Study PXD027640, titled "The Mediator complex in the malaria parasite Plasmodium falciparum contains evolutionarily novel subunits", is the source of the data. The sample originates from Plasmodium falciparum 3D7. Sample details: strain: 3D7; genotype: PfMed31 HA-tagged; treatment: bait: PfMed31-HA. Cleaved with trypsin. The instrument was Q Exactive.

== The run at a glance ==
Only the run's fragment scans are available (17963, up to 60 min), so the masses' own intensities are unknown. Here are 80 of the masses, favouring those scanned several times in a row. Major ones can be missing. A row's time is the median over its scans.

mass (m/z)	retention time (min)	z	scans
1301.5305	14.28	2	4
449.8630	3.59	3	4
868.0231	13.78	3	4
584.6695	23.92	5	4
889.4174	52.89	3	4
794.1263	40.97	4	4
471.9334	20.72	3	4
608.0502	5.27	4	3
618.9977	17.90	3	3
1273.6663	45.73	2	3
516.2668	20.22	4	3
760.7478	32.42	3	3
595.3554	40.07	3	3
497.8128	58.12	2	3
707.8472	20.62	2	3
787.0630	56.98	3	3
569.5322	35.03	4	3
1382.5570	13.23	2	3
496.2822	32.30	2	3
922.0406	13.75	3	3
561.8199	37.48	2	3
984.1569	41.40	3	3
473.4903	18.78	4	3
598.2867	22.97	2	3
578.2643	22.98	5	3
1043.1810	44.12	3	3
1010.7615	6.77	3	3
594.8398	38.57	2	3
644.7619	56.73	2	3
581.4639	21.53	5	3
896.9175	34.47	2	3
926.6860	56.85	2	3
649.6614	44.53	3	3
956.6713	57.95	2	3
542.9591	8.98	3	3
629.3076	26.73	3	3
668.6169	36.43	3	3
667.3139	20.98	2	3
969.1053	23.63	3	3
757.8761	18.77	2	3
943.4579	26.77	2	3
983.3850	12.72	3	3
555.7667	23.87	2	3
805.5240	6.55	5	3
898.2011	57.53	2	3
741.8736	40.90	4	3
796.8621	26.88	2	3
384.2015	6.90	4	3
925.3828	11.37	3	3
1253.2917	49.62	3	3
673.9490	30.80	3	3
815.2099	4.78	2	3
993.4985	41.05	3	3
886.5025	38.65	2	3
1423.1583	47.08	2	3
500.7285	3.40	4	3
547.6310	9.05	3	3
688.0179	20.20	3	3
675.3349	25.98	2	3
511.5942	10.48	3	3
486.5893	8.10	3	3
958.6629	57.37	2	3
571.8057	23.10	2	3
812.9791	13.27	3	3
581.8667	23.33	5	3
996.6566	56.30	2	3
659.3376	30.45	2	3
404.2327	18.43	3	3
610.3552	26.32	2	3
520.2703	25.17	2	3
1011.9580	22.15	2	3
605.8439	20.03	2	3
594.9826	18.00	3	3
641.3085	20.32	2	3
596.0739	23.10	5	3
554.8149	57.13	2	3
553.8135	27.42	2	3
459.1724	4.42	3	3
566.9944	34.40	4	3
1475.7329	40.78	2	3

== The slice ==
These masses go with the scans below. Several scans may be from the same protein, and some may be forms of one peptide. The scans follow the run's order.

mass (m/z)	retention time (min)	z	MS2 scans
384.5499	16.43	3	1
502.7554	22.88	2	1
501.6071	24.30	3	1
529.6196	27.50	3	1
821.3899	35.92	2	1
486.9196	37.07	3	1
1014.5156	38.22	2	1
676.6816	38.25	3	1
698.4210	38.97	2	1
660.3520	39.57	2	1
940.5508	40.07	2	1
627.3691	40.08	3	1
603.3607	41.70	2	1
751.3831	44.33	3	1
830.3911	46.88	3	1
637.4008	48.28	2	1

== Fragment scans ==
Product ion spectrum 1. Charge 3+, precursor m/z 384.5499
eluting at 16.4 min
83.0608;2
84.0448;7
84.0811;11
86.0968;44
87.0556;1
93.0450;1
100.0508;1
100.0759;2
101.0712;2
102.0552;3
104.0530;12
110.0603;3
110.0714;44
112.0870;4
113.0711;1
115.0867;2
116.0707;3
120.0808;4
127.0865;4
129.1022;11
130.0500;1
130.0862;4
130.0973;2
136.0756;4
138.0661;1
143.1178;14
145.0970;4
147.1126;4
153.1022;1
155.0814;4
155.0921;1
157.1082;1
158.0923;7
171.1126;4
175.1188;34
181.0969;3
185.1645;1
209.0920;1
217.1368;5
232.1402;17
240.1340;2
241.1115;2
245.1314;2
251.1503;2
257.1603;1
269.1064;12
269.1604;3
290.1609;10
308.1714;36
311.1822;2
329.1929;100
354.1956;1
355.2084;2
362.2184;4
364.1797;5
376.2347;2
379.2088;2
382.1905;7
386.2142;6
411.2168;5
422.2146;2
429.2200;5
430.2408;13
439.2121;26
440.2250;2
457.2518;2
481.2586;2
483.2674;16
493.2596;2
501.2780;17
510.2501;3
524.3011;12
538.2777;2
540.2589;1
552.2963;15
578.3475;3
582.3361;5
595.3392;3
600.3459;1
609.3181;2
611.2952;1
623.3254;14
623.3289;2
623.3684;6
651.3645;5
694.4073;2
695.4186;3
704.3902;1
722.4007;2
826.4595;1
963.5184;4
Assigned peaks: 329.1929 y(3); 86.0968 immonium L/I; 110.0714 immonium H; 308.1714 b(3); 175.1188 y(1); 439.2121 b(4); 501.2780 y(5); 232.1402 y(2); 483.2674 y(5)-H2O; 552.2963 b(5); 143.1178 a(2); 430.2408 y(4); 104.0530 immonium M; 524.3011 a(5); 269.1064 internal HM; 290.1609 b(3)-H2O; 382.1905 internal IHM; 158.0923 y(1)-NH3; 623.3684 a(6); 651.3645 b(6); 217.1368 internal MI-CO; 411.2168 a(4); 582.3361 y(6)-H2O; 155.0814 internal PG; 127.0865 internal PG-CO; 112.0870 immonium R-NH3; 171.1126 b(2); 963.5184 y(9)-H2O; 695.4186 y(7)-H2O; 481.2586 internal HMIV; 722.4007 b(7); 241.1115 internal HM-CO; 311.1822 y(3)-H2O; 245.1314 internal MI; 251.1503 internal IH; 694.4073 a(7); 157.1082 y(1)-H2O; 826.4595 y(8)-H2O; 600.3459 y(6); 704.3902 b(7)-H2O; 153.1022 b(2)-H2O
First choice: GIHMIVATPGR, very strong

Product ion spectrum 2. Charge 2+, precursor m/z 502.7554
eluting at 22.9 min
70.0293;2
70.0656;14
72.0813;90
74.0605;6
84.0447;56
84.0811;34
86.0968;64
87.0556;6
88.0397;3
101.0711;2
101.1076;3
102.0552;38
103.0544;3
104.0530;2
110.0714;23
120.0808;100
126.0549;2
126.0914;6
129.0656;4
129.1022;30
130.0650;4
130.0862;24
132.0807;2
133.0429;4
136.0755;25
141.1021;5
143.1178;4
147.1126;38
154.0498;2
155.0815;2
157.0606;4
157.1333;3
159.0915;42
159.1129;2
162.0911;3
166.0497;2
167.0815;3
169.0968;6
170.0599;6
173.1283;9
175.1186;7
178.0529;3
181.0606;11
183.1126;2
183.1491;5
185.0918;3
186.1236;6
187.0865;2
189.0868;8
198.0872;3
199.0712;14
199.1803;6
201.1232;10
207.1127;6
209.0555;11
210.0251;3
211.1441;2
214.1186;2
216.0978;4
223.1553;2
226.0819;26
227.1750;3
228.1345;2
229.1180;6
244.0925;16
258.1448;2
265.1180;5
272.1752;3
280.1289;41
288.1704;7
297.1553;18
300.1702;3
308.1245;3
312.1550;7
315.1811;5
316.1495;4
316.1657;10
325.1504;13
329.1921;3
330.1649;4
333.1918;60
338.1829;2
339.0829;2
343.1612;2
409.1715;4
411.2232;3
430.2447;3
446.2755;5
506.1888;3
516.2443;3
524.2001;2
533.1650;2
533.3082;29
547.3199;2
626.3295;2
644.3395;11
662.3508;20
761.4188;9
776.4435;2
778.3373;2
Assigned peaks: 72.0813 immonium V; 86.0968 immonium L/I; 333.1918 y(2); 84.0447 immonium E-H2O; 159.0915 immonium W; 147.1126 y(1); 102.0552 a(1); 84.0811 immonium K-NH3; 129.1022 y(1)-H2O; 533.3082 y(4); 226.0819 b(2)-H2O; 130.0862 y(1)-NH3; 662.3508 y(5); 244.0925 b(2); 325.1504 b(3)-H2O; 644.3395 y(5)-H2O; 201.1232 internal SI; 316.1657 y(2)-NH3; 173.1283 internal SI-CO; 761.4188 y(6); 312.1550 internal ESI-H2O; 87.0556 immonium N; 229.1180 internal VE; 186.1236 internal NV-CO; 446.2755 y(3); 315.1811 y(2)-H2O; 216.0978 a(2); 330.1649 internal ESI; 316.1495 internal VES; 300.1702 internal IW; 272.1752 internal IW-CO; 516.2443 internal ESIW; 101.1076 immonium K; 214.1186 internal NV; 183.1126 internal SI-H2O; 343.1612 b(3)
First choice: ENVESIWK, very strong

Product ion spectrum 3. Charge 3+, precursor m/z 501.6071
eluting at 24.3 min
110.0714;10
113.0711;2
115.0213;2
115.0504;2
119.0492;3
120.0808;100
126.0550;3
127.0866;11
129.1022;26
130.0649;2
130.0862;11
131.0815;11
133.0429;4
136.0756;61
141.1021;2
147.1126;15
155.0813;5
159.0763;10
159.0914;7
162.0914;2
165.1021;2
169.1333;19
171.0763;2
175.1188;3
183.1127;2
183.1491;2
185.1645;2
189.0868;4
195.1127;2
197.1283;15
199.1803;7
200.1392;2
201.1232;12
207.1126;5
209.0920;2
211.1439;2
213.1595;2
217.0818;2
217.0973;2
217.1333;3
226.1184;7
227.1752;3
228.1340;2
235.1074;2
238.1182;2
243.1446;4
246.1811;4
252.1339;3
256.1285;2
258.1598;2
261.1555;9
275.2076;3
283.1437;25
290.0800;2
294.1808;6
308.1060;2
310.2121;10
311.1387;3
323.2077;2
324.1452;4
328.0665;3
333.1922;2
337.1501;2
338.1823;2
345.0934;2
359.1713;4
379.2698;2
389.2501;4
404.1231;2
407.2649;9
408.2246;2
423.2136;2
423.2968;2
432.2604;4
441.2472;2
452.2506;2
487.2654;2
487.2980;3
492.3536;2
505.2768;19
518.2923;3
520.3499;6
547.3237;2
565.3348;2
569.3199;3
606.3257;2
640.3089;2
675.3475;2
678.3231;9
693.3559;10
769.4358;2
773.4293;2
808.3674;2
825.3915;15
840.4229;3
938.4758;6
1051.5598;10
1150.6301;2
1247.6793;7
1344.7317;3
Assigned peaks: 120.0808 immonium F; 129.1022 y(1)-H2O; 147.1126 y(1); 825.3915 y(6); 131.0815 a(2); 130.0862 y(1)-NH3; 310.2121 internal PVL; 1051.5598 y(8); 159.0763 b(2); 407.2649 internal PPVL; 678.3231 y(5); 1247.6793 y(10); 520.3499 internal PPVLI; 938.4758 y(7); 294.1808 internal PPV; 389.2501 y(3); 133.0429 immonium C(cam); 1344.7317 y(11); 518.2923 y(4); 275.2076 y(2); 252.1339 internal GPP; 238.1182 b(3)-H2O; 452.2506 b(5); 228.1340 a(3); 423.2968 internal PVLI; 404.1231 internal C[+57.0215]EN; 256.1285 b(3); 547.3237 b(6)-H2O; 808.3674 y(6)-NH3; 1150.6301 y(9); 565.3348 b(6)
First choice: TGPPVLIFC[+57.0215]ENKK, very strong
Probably mixed in: YFSTPFNK (2+, m/z 502.25): 261.1555 y(2); 311.1387 b(2); 408.2246 y(3); 505.2768 y(4); 606.3257 y(5); 693.3559 y(6); 840.4229 y(7)

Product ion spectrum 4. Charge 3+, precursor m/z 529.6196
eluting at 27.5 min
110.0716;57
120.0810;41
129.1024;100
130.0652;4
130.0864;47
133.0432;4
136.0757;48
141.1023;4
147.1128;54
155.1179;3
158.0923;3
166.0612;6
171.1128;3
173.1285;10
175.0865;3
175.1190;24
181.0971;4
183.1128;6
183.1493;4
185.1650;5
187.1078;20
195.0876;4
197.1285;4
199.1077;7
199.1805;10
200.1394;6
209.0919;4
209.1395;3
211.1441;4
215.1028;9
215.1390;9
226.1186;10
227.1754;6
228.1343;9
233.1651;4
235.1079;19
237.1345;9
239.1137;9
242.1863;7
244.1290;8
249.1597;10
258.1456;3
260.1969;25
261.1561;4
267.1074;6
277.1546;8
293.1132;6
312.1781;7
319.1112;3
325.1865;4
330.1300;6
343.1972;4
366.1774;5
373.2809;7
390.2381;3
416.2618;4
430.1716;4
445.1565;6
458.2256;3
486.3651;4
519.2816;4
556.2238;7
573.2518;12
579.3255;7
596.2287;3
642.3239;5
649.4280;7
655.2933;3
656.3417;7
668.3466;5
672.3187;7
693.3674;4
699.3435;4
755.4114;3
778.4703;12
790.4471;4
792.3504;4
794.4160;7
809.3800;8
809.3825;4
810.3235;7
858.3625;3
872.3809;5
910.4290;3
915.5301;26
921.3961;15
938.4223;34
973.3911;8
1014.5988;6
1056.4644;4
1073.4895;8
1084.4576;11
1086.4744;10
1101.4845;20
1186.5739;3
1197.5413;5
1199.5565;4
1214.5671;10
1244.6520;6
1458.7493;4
Assigned peaks: 129.1024 y(1)-H2O; 110.0716 immonium H; 147.1128 y(1); 136.0757 immonium Y; 130.0864 y(1)-NH3; 938.4223 b(8); 915.5301 y(7); 260.1969 y(2); 1101.4845 b(9); 187.1078 internal DV-CO; 921.3961 b(8)-NH3; 778.4703 y(6); 573.2518 b(5); 1084.4576 b(9)-NH3; 1214.5671 b(10); 199.1805 internal LL-CO; 249.1597 internal YL-CO; 226.1186 b(2)-H2O; 215.1028 internal DV; 239.1137 internal HE-CO; 237.1345 internal VH; 1073.4895 a(9); 809.3800 b(7); 277.1546 internal YL; 244.1290 b(2); 672.3187 b(6); 373.2809 y(3); 242.1863 y(2)-H2O; 649.4280 y(5); 556.2238 b(5)-NH3; 1244.6520 y(10); 330.1300 internal DVD; 445.1565 internal DVDD; 1014.5988 y(8); 293.1132 internal EY; 227.1754 internal LL; 267.1074 internal HE; 1197.5413 b(10)-NH3; 366.1774 internal VHE; 343.1972 b(3); 430.1716 internal HEY; 1458.7493 y(12); 486.3651 y(4); 519.2816 internal EYLL; 792.3504 b(7)-NH3; 325.1865 b(3)-H2O; 458.2256 b(4); 209.1395 internal VH-CO; 910.4290 a(8); 655.2933 b(6)-NH3; 1186.5739 a(10); 390.2381 internal YLL
First choice: KDVDDVHEYLLLK, very strong

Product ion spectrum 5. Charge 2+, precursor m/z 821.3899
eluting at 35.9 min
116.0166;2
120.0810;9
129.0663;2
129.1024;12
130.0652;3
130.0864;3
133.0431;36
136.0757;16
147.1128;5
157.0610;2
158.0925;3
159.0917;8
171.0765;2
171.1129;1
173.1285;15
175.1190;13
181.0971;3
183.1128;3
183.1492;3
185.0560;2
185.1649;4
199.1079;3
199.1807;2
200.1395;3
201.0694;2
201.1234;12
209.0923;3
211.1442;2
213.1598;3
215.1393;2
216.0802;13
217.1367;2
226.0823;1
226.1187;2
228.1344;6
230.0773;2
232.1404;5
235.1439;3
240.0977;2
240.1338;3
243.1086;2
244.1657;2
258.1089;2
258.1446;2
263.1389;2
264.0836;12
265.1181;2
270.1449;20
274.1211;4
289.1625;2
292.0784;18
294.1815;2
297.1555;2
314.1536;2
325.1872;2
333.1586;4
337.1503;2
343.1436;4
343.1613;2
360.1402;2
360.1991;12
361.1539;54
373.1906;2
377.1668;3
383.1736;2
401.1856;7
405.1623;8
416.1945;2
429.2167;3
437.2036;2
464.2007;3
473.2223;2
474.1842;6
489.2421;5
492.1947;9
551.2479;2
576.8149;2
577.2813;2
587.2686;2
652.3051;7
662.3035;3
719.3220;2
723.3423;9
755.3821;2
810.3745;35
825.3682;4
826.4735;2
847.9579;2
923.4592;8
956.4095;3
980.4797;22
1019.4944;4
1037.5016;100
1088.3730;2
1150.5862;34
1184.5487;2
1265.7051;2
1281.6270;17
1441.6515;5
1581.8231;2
Assigned peaks: 1037.5016 y(10); 361.1539 b(3); 133.0431 immonium C(cam); 810.3745 y(7); 1150.5862 y(11); 980.4797 y(9); 292.0784 internal C[+57.0215]M; 1281.6270 y(12); 136.0757 immonium Y; 173.1285 a(2); 175.1190 y(1); 360.1991 y(3); 201.1234 b(2); 264.0836 internal C[+57.0215]M-CO; 492.1947 b(4); 723.3423 y(6); 923.4592 y(8); 405.1623 internal LC[+57.0215]M; 652.3051 y(5); 228.1344 internal IGG; 474.1842 b(4)-H2O; 232.1404 y(2); 489.2421 y(4); 1441.6515 y(13); 343.1436 b(3)-H2O; 274.1211 internal LC[+57.0215]; 1019.4944 y(10)-H2O; 333.1586 a(3); 662.3035 b(6); 183.1128 b(2)-H2O; 158.0925 y(1)-NH3; 240.1338 internal GIS-H2O; 464.2007 a(4); 587.2686 b(5)-H2O; 719.3220 b(7); 240.0977 internal EQ-H2O; 258.1446 internal GIS; 258.1089 internal EQ; 171.1129 internal IG
First choice: SLC[+57.0215]MIGGISAYEQGR, very strong

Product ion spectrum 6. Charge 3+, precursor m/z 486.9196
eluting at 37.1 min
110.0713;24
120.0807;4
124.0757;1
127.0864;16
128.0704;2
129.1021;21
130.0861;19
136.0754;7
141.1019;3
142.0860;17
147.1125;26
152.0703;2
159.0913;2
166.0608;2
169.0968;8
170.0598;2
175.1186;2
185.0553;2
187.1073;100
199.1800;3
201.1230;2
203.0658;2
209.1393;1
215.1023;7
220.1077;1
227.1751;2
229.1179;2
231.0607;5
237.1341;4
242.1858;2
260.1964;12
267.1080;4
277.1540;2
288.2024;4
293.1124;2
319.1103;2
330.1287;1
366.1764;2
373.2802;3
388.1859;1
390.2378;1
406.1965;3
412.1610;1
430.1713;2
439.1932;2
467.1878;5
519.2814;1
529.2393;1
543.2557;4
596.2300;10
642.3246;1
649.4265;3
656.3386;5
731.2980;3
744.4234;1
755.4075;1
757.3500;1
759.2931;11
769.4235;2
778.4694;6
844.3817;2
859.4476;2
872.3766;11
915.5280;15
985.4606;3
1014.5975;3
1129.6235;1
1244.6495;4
Against scan 4, the neutral mass is about 128.10 Da lighter. Shared peaks include that scan's y(1), y(2), y(3), y(5), y(6), y(7), y(8) and y(10). Moved by the same mass: scan 4's b(3) to 215.1023 (b(2) here), b(4) to 330.1287 (b(3) here).
Assigned peaks: 187.1073 a(2); 147.1125 y(1); 110.0713 immonium H; 129.1021 y(1)-H2O; 130.0861 y(1)-NH3; 915.5280 y(7); 260.1964 y(2); 136.0754 immonium Y; 215.1023 b(2); 778.4694 y(6); 467.1878 internal DDVH; 231.0607 internal DD; 1244.6495 y(10); 237.1341 internal VH; 267.1080 internal HE; 543.2557 internal HEYL; 649.4265 y(5); 406.1965 internal EYL; 373.2802 y(3); 1014.5975 y(8); 199.1800 internal LL-CO; 430.1713 internal HEY; 293.1124 internal EY; 366.1764 internal VHE; 242.1858 y(2)-H2O; 203.0658 internal DD-CO; 277.1540 internal YL; 227.1751 internal LL; 390.2378 internal YLL; 412.1610 internal HEY-H2O; 519.2814 internal EYLL; 330.1287 b(3); 529.2393 internal VHEY; 209.1393 internal VH-CO; 388.1859 internal EYL-H2O; 1129.6235 y(9)
First choice: DVDDVHEYLLLK, very strong

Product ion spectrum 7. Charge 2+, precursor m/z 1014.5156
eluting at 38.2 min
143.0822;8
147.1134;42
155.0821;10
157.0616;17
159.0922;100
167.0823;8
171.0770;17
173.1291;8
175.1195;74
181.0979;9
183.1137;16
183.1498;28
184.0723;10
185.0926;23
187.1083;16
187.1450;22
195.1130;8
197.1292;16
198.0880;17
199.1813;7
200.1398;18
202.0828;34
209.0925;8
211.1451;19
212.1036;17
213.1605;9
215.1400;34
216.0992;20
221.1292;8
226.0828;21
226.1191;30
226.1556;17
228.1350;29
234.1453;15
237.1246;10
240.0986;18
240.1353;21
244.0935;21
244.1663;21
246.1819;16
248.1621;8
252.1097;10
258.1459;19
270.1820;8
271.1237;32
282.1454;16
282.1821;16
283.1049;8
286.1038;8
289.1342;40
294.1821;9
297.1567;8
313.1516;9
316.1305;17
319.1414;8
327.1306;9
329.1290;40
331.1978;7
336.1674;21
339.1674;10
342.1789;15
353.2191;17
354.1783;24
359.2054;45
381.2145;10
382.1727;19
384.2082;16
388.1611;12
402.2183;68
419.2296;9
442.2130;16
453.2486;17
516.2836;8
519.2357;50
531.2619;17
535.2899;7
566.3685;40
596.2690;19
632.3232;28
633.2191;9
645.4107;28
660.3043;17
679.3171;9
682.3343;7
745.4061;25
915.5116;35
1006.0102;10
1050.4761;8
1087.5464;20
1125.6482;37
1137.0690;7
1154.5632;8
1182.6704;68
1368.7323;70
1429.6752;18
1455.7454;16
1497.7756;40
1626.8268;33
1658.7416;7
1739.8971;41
Assigned peaks: 175.1195 y(1); 1368.7323 y(13); 402.2183 b(3); 1182.6704 y(11); 519.2357 y(4); 359.2054 y(3); 1739.8971 y(16); 1497.7756 y(14); 289.1342 b(2); 1125.6482 y(10); 915.5116 y(8); 1626.8268 y(15); 271.1237 b(2)-H2O; 632.3232 y(5); 745.4061 y(6); 226.0828 internal GEG-H2O; 244.0935 internal GEG; 531.2619 b(4); 660.3043 b(5); 384.2082 b(3)-H2O; 342.1789 y(3)-NH3; 1006.0102 parent-NH3^2
First choice: C[+57.0215]KLEEGEGPIGLIIC[+57.0215]PSR, very strong

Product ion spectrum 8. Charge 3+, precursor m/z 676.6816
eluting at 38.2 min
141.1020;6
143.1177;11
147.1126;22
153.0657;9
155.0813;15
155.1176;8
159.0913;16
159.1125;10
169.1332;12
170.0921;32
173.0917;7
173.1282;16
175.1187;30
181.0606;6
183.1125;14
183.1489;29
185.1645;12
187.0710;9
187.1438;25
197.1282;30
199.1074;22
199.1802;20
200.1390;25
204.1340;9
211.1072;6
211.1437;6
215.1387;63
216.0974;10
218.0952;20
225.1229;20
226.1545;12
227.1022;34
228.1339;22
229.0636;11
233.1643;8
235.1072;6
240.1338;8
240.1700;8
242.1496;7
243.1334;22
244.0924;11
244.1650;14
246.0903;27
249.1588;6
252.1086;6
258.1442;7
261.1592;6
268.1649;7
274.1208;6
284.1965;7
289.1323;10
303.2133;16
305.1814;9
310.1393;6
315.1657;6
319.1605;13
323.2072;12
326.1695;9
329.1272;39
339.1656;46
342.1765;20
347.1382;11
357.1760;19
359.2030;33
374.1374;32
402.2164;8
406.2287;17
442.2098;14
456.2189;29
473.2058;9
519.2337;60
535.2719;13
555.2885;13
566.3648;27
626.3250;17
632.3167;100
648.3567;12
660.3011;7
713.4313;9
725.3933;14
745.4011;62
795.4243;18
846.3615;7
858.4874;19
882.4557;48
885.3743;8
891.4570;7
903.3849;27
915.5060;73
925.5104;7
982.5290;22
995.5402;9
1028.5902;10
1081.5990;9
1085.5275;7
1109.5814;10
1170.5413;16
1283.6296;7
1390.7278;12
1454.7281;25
The same neutral mass as scan 7, at another charge and at about the same time. Recurring here: scan 7's b(3), b(5), y(1), y(3), y(4), y(5), y(6) and y(8).
Assigned peaks: 632.3167 y(5); 915.5060 y(8); 745.4011 y(6); 519.2337 y(4); 359.2030 y(3); 175.1187 y(1); 903.3849 b(8); 342.1765 y(3)-NH3; 858.4874 y(7); 1170.5413 b(11); 244.0924 internal GEG; 1028.5902 y(9); 289.1323 b(2); 885.3743 b(8)-H2O; 402.2164 b(3); 268.1649 internal GPI; 1283.6296 b(12); 846.3615 b(7); 284.1965 internal IGL; 660.3011 b(5)
First choice: C[+57.0215]KLEEGEGPIGLIIC[+57.0215]PSR, very strong

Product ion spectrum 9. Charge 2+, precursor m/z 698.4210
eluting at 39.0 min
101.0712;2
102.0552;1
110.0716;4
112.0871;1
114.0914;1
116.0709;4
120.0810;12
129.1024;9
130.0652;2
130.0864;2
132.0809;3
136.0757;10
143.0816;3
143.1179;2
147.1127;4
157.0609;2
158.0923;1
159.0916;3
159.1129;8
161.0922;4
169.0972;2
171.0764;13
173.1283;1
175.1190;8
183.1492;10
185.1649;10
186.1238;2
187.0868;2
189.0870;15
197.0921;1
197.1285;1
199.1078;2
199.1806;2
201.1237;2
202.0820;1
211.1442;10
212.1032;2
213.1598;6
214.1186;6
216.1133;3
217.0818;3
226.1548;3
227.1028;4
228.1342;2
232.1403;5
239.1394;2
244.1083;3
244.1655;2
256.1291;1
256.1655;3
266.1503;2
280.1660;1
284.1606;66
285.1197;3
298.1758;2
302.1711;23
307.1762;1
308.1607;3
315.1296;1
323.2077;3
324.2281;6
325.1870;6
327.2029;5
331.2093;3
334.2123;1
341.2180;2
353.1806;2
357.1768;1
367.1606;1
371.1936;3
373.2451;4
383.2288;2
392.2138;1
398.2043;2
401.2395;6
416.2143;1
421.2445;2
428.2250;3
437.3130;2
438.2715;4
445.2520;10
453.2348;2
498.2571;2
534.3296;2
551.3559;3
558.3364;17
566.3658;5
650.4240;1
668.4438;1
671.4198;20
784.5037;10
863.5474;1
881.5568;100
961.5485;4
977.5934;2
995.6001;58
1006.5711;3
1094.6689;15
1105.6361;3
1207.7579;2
Assigned peaks: 881.5568 y(8); 284.1606 b(3)-H2O; 995.6001 y(9); 302.1711 b(3); 671.4198 y(6); 558.3364 y(5); 189.0870 b(2); 1094.6689 y(10); 171.0764 b(2)-H2O; 185.1649 internal LV-CO; 211.1442 internal PI; 183.1492 internal PI-CO; 784.5037 y(7); 445.2520 y(4); 175.1190 y(1); 401.2395 b(4); 214.1186 internal VN; 213.1598 internal LV; 324.2281 internal PII; 325.1870 internal NPI; 327.2029 internal LVN; 232.1403 y(2); 161.0922 a(2); 438.2715 internal NPII; 373.2451 a(4); 331.2093 y(3); 551.3559 internal PIIIN; 428.2250 y(4)-NH3; 186.1238 internal VN-CO; 1207.7579 y(11); 228.1342 internal IN; 212.1032 internal NP; 498.2571 b(5)-NH3; 341.2180 internal IIN; 437.3130 internal PIII; 383.2288 b(4)-H2O; 650.4240 internal PIIINV; 158.0923 y(1)-NH3; 112.0871 immonium R-NH3
First choice: STLVNPIIINVGR, very strong

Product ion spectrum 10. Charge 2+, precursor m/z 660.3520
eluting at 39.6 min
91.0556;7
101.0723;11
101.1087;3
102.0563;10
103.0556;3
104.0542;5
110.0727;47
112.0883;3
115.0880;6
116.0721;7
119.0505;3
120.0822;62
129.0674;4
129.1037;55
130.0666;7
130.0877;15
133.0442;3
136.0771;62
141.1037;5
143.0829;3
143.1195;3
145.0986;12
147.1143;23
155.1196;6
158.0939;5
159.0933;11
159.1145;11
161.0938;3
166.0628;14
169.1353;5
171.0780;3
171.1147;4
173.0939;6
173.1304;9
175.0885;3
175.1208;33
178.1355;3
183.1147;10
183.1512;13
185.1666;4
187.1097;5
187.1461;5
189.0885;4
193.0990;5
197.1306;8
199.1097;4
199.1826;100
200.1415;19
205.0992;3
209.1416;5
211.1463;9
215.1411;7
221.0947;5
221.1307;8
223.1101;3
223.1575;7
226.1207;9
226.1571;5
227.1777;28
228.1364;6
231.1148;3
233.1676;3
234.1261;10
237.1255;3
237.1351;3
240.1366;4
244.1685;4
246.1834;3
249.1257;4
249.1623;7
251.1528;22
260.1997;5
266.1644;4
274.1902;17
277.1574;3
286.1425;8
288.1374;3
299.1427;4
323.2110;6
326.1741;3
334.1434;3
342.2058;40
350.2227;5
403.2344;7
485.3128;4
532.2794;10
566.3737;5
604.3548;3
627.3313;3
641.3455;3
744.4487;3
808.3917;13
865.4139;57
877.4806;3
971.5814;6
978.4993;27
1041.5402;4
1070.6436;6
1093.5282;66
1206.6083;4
Assigned peaks: 199.1826 a(2); 1093.5282 y(9); 120.0822 immonium F; 865.4139 y(7); 342.2058 b(3); 175.1208 y(1); 227.1777 b(2); 978.4993 y(8); 274.1902 y(2); 808.3917 y(6); 102.0563 immonium E; 532.2794 y(4); 286.1425 internal DLG; 403.2344 y(3); 158.0939 y(1)-NH3; 1206.6083 y(10); 171.1147 internal LG; 205.0992 internal GF; 334.1434 internal GFE; 112.0883 immonium R-NH3; 143.1195 internal LG-CO
First choice: LIDLGFEEEVR, strong

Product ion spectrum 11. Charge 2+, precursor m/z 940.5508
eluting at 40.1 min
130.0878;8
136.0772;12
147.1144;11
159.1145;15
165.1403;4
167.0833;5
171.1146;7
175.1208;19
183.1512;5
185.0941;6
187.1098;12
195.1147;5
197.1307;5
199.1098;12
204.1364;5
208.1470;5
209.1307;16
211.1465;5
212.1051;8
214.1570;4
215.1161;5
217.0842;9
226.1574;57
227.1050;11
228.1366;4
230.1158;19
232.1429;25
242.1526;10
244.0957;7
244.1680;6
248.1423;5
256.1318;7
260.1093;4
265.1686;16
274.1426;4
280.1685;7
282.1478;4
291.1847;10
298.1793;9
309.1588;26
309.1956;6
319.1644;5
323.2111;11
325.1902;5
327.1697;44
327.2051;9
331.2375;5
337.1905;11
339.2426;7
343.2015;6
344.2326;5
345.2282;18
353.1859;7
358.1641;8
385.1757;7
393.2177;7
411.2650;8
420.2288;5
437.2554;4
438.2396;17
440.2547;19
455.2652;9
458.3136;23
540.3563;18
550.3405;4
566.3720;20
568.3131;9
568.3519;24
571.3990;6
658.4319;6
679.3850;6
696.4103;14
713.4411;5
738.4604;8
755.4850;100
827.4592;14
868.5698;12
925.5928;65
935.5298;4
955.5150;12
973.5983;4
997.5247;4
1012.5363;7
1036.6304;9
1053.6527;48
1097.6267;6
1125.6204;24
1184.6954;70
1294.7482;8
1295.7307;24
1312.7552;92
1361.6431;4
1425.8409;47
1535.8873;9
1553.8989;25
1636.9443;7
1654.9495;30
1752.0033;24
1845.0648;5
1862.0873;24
Assigned peaks: 755.4850 y(7); 1312.7552 y(12); 1184.6954 y(11); 925.5928 y(9); 226.1574 b(2); 1053.6527 y(10); 1425.8409 y(13); 327.1697 internal PTQ; 1654.9495 y(15); 309.1588 internal PTQ-H2O; 232.1429 y(2); 1553.8989 y(14); 1125.6204 b(10); 1752.0033 y(16); 568.3519 b(5); 1295.7307 y(12)-NH3; 458.3136 y(4); 175.1208 y(1); 230.1158 internal TQ; 440.2547 internal PTQI; 540.3563 a(5); 345.2282 y(3); 438.2396 b(4)-NH3; 209.1307 b(2)-NH3; 827.4592 b(7); 696.4103 b(6); 868.5698 y(8); 955.5150 b(8); 199.1098 internal PT; 242.1526 internal QI; 327.2051 b(3); 1036.6304 y(10)-NH3; 568.3131 internal PTQIQ; 455.2652 b(4); 1535.8873 b(14); 298.1793 internal LPS; 1294.7482 y(12)-H2O; 411.2650 internal LPSI; 212.1051 internal TQ-H2O; 738.4604 y(7)-NH3; 1636.9443 y(15)-H2O; 1012.5363 b(9); 280.1685 internal LPS-H2O; 171.1146 internal GL; 343.2015 internal TQI; 185.0941 internal PS; 1097.6267 a(10); 309.1956 b(3)-H2O; 658.4319 y(6); 679.3850 b(6)-NH3; 571.3990 y(5); 183.1512 internal LP-CO; 167.0833 internal PS-H2O; 325.1902 internal TQI-H2O; 208.1470 b(2)-H2O; 215.1161 y(2)-NH3; 211.1465 internal LP; 214.1570 internal QI-CO; 260.1093 internal QM; 550.3405 b(5)-H2O; 437.2554 b(4)-H2O
First choice: KPTQIQMQGLPSILLGR, strong

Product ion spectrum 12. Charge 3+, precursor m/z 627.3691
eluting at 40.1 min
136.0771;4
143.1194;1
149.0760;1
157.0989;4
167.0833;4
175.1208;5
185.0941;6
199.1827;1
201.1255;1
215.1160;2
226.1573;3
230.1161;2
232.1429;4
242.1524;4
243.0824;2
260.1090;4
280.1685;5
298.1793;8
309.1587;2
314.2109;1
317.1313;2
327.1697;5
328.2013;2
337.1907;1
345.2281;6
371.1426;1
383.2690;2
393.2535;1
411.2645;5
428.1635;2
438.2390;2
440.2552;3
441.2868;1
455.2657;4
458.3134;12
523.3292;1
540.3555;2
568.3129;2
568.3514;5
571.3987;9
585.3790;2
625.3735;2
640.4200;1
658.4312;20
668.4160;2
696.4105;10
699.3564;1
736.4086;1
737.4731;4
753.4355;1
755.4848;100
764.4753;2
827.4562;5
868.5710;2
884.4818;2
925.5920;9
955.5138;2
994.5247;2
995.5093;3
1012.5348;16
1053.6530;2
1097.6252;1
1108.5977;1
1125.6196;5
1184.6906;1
Same neutral mass as scan 11, at another charge and at about the same time. The peaks in common include that scan's y(4), y(5), y(6), y(7), y(8), y(9), y(10) and y(11).
Assigned peaks: 755.4848 y(7); 658.4312 y(6); 1012.5348 b(9); 458.3134 y(4); 696.4105 b(6); 925.5920 y(9); 571.3987 y(5); 298.1793 internal LPS; 185.0941 internal PS; 345.2281 y(3); 175.1208 y(1); 280.1685 internal LPS-H2O; 327.1697 internal PTQ; 411.2645 internal LPSI; 827.4562 b(7); 568.3514 b(5); 1125.6196 b(10); 260.1090 internal QM; 167.0833 internal PS-H2O; 737.4731 y(7)-H2O; 455.2657 b(4); 157.0989 internal PS-CO; 232.1429 y(2); 242.1524 internal QI; 440.2552 internal PTQI; 995.5093 b(9)-NH3; 226.1573 b(2); 309.1587 internal PTQ-H2O; 994.5247 b(9)-H2O; 568.3129 internal PTQIQ; 215.1160 y(2)-NH3; 328.2013 y(3)-NH3; 317.1313 internal MQG; 1053.6530 y(10); 230.1161 internal TQ; 668.4160 a(6); 955.5138 b(8); 540.3555 a(5); 868.5710 y(8); 438.2390 b(4)-NH3; 1097.6252 a(10); 1108.5977 b(10)-NH3; 201.1255 internal SI; 314.2109 internal SIL; 699.3564 internal PTQIQM; 441.2868 y(4)-NH3; 640.4200 y(6)-H2O; 1184.6906 y(11)
First choice: KPTQIQMQGLPSILLGR, strong

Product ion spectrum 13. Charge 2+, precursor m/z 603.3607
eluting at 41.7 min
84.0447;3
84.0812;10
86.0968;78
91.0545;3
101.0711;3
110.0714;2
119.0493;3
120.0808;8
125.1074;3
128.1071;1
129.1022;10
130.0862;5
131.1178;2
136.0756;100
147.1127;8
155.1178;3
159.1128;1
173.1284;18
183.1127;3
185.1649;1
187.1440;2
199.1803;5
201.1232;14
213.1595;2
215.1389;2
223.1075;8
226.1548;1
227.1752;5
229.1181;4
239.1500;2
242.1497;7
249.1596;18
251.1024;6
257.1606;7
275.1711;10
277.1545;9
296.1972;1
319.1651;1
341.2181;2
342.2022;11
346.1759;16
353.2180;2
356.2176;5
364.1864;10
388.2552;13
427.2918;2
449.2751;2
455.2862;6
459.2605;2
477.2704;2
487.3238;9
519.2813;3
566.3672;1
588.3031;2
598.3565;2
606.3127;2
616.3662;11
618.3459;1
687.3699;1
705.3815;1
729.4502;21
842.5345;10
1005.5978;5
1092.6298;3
Assigned peaks: 136.0756 immonium Y; 86.0968 immonium L/I; 729.4502 y(6); 173.1284 a(2); 249.1596 internal YL-CO; 346.1759 b(3)-H2O; 201.1232 b(2); 388.2552 y(3); 342.2022 internal LEV; 616.3662 y(5); 275.1711 y(2); 364.1864 b(3); 129.1022 y(1)-H2O; 842.5345 y(7); 84.0812 immonium K-NH3; 487.3238 y(4); 277.1545 internal YL; 147.1127 y(1); 223.1075 internal SY-CO; 257.1606 y(2)-H2O; 242.1497 internal LQ; 251.1024 internal SY; 455.2862 internal LLEV; 227.1752 internal LL; 356.2176 internal LLE; 130.0862 y(1)-NH3; 1005.5978 y(8); 199.1803 internal LL-CO; 229.1181 internal EV; 183.1127 b(2)-H2O; 1092.6298 y(9); 101.0711 immonium Q; 519.2813 internal YLLE; 84.0447 immonium E-H2O; 213.1595 internal VL; 341.2181 internal VLQ; 477.2704 b(4); 449.2751 a(4); 459.2605 b(4)-H2O; 598.3565 y(5)-H2O; 185.1649 internal VL-CO
First choice: LSYLLEVLQK, very strong

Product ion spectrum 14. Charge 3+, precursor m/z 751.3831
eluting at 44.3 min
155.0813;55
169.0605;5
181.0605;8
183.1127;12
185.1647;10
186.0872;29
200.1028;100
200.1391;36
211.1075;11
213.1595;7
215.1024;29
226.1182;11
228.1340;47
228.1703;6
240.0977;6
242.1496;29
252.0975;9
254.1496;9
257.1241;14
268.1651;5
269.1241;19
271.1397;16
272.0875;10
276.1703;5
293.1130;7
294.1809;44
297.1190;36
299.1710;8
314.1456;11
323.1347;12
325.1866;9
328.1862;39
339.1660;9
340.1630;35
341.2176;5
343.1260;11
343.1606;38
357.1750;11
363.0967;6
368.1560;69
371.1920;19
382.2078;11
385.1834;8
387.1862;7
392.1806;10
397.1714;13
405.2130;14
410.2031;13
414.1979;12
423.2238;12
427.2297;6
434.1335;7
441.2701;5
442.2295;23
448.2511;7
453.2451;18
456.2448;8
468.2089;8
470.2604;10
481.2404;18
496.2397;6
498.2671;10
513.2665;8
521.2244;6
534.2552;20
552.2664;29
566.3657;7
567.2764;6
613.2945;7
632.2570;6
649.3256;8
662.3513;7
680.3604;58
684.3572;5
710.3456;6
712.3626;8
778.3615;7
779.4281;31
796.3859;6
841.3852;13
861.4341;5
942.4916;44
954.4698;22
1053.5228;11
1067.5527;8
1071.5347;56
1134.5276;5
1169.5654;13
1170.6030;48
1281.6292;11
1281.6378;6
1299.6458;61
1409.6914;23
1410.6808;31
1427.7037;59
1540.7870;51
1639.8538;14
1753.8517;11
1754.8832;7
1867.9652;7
Assigned peaks: 200.1028 b(3); 368.1560 b(5)-NH3; 1299.6458 y(10); 1427.7037 y(11); 680.3604 y(5); 1071.5347 y(8); 1540.7870 y(12); 1170.6030 y(9); 228.1340 internal NL; 294.1809 y(2); 942.4916 y(7); 328.1862 internal LDV; 343.1606 internal NLD; 200.1391 internal NL-CO; 1410.6808 y(11)-NH3; 779.4281 y(6); 242.1496 internal IQ; 552.2664 y(4); 186.0872 internal AN; 215.1024 internal DV; 442.2295 internal NLDV; 1409.6914 y(11)-H2O; 534.2552 y(4)-H2O; 371.1920 internal IQE; 481.2404 b(6)-NH3; 271.1397 b(4); 1639.8538 y(13); 405.2130 y(3)-H2O; 257.1241 internal AAN; 414.1979 internal ANLD; 423.2238 y(3); 314.1456 internal GAAN; 1053.5228 b(19)^2; 357.1750 internal QEV; 498.2671 b(6); 470.2604 internal VIQE; 185.1647 internal VI-CO; 392.1806 internal VEY; 339.1660 internal QEV-H2O; 385.1834 b(5); 299.1710 internal ANL; 456.2448 internal DVIQ; 712.3626 b(8); 1867.9652 y(15); 387.1862 internal KEE; 662.3513 y(5)-H2O; 293.1130 internal EY; 213.1595 internal VI; 1754.8832 y(14); 613.2945 b(7); 1281.6378 y(10)-H2O; 228.1703 internal VK; 521.2244 internal EVEY; 276.1703 y(2)-H2O; 441.2701 internal LDVI; 341.2176 internal VIQ
First choice: AGAANLDVIQEVEYVKEEFK, very strong
Probably mixed in: SDC[+57.0215]AIIMFDVSSR (2+, m/z 750.84): 363.0967 b(3); 434.1335 b(4); 448.2511 y(4); 710.3456 y(6); 841.3852 y(7); 954.4698 y(8); 1067.5527 y(9)

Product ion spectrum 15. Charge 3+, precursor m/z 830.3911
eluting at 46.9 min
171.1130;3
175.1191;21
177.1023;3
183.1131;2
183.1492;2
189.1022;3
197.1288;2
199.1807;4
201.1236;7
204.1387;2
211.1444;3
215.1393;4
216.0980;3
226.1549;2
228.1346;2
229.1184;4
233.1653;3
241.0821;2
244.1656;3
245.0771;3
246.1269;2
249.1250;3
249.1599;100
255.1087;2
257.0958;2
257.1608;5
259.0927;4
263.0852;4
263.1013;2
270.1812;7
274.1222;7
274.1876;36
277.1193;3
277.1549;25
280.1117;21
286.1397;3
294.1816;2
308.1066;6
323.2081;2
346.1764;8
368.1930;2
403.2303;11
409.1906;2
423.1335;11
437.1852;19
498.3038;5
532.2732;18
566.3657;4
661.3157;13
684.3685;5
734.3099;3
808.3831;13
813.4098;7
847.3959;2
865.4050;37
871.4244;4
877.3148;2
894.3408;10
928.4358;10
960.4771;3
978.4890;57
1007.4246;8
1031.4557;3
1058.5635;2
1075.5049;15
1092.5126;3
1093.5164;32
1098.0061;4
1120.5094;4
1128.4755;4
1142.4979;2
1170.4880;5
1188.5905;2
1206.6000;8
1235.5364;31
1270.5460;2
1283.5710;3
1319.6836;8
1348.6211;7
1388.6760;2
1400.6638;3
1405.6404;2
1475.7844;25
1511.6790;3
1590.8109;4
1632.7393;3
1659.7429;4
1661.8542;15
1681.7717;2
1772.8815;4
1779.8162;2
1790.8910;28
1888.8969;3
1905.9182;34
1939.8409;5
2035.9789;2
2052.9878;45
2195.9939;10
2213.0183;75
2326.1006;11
Against scan 10, this peptide measures about 1169.46 Da heavier. Shared peaks include scan 10's y(2), y(3), y(4), y(6), y(7), y(8), y(9) and y(10). Moved by the same mass: scan 10's b(3) to 1511.6790 (b(12) here).
Assigned peaks: 249.1599 a(2); 2213.0183 y(18); 978.4890 y(8); 2052.9878 y(17); 865.4050 y(7); 274.1876 y(2); 1905.9182 y(16); 1093.5164 y(9); 1790.8910 y(15); 277.1549 b(2); 1475.7844 y(12); 175.1191 y(1); 280.1117 internal C[+57.0215]F-CO; 437.1852 b(3); 532.2732 y(4); 1075.5049 y(9)-H2O; 1661.8542 y(14); 661.3157 y(5); 808.3831 y(6); 423.1335 internal C[+57.0215]FD; 403.2303 y(3); 2326.1006 y(19); 2195.9939 y(18)-NH3; 1206.6000 y(10); 1319.6836 y(11); 201.1236 internal ID-CO; 274.1222 internal LC[+57.0215]; 308.1066 internal C[+57.0215]F; 1170.4880 b(9); 498.3038 internal DRLI; 257.1608 y(2)-NH3; 1772.8815 y(15)-H2O; 229.1184 internal ID; 1590.8109 y(13); 1098.0061 y(18)-H2O^2; 259.0927 internal EE; 1511.6790 b(12); 171.1130 internal LG; 960.4771 y(8)-H2O; 277.1193 internal FE; 286.1397 internal DLG; 1888.8969 y(16)-NH3; 1283.5710 b(10); 249.1250 internal FE-CO; 245.0771 internal DE; 847.3959 y(7)-H2O; 246.1269 internal LC[+57.0215]-CO; 1188.5905 y(10)-H2O; 241.0821 internal EE-H2O; 263.1013 internal FD; 409.1906 a(3); 1142.4979 a(9)
First choice: YLC[+57.0215]FDEADRLIDLGFEEEVR, very strong

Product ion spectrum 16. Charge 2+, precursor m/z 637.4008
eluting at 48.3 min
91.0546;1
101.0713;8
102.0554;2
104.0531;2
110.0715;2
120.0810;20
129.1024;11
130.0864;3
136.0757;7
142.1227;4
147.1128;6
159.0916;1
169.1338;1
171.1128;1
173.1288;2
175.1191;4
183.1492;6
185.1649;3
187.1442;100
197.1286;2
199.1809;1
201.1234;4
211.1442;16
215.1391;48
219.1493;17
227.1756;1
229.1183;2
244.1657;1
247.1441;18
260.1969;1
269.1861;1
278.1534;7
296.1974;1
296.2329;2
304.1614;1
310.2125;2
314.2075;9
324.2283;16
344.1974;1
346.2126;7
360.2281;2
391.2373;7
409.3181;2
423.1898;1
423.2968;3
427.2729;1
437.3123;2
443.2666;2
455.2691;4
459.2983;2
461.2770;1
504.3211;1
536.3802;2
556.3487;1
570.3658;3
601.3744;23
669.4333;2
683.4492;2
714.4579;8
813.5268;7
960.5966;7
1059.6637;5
Assigned peaks: 187.1442 a(2); 215.1391 b(2); 601.3744 y(5); 120.0810 immonium F; 247.1441 internal VF; 219.1493 internal VF-CO; 211.1442 internal LP; 324.2283 internal LPL; 129.1024 y(1)-H2O; 314.2075 b(3); 714.4579 y(6); 813.5268 y(7); 346.2126 internal VFV; 391.2373 y(3); 278.1534 y(2); 960.5966 y(8); 147.1128 y(1); 183.1492 internal LP-CO; 1059.6637 y(9); 455.2691 internal PLIM; 423.2968 internal VLPL; 130.0864 y(1)-NH3; 360.2281 internal IVF; 437.3123 internal LPLI; 443.2666 b(4)-H2O; 310.2125 internal VLP; 459.2983 internal IVFV; 197.1286 b(2)-H2O; 104.0531 immonium M; 504.3211 y(4); 199.1809 internal LI-CO; 461.2770 b(4); 227.1756 internal LI; 296.1974 b(3)-H2O
First choice: TIVFVLPLIMK, very strong

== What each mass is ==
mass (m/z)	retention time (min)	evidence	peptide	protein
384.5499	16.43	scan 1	GIHMIVATPGR	RNA helicase (A0A5K1K8X8)
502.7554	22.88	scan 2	ENVESIWK	RNA helicase (A0A5K1K8X8)
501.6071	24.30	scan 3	TGPPVLIFC[+57.0215]ENKK	RNA helicase (A0A5K1K8X8)
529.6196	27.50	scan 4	KDVDDVHEYLLLK	RNA helicase (A0A5K1K8X8)
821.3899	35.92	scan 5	SLC[+57.0215]MIGGISAYEQGR	RNA helicase (A0A5K1K8X8)
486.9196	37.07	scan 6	DVDDVHEYLLLK	RNA helicase (A0A5K1K8X8)
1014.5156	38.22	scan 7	C[+57.0215]KLEEGEGPIGLIIC[+57.0215]PSR	RNA helicase (A0A5K1K8X8)
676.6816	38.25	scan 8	C[+57.0215]KLEEGEGPIGLIIC[+57.0215]PSR	RNA helicase (A0A5K1K8X8)
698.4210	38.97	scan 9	STLVNPIIINVGR	RNA helicase (A0A5K1K8X8)
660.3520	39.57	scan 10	LIDLGFEEEVR	RNA helicase (A0A5K1K8X8)
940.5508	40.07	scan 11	KPTQIQMQGLPSILLGR	RNA helicase (A0A5K1K8X8)
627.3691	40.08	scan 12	KPTQIQMQGLPSILLGR	RNA helicase (A0A5K1K8X8)
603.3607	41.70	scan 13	LSYLLEVLQK	RNA helicase (A0A5K1K8X8)
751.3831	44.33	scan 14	AGAANLDVIQEVEYVKEEFK	RNA helicase (A0A5K1K8X8)
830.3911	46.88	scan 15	YLC[+57.0215]FDEADRLIDLGFEEEVR	RNA helicase (A0A5K1K8X8)
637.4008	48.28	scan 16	TIVFVLPLIMK	RNA helicase (A0A5K1K8X8)

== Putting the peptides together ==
- Scans 1, 2, 3, 4, 5, 6, 7, 8, 9, 10, 11, 12, 13, 14, 15 and 16: 14 peptides of RNA helicase (PF3D7_0527900, A0A5K1K8X8). These scans cover residues 176-183, 239-255, 268-278, 286-303, 330-344, 349-359, 376-395 and 424-491 of its 665 residues.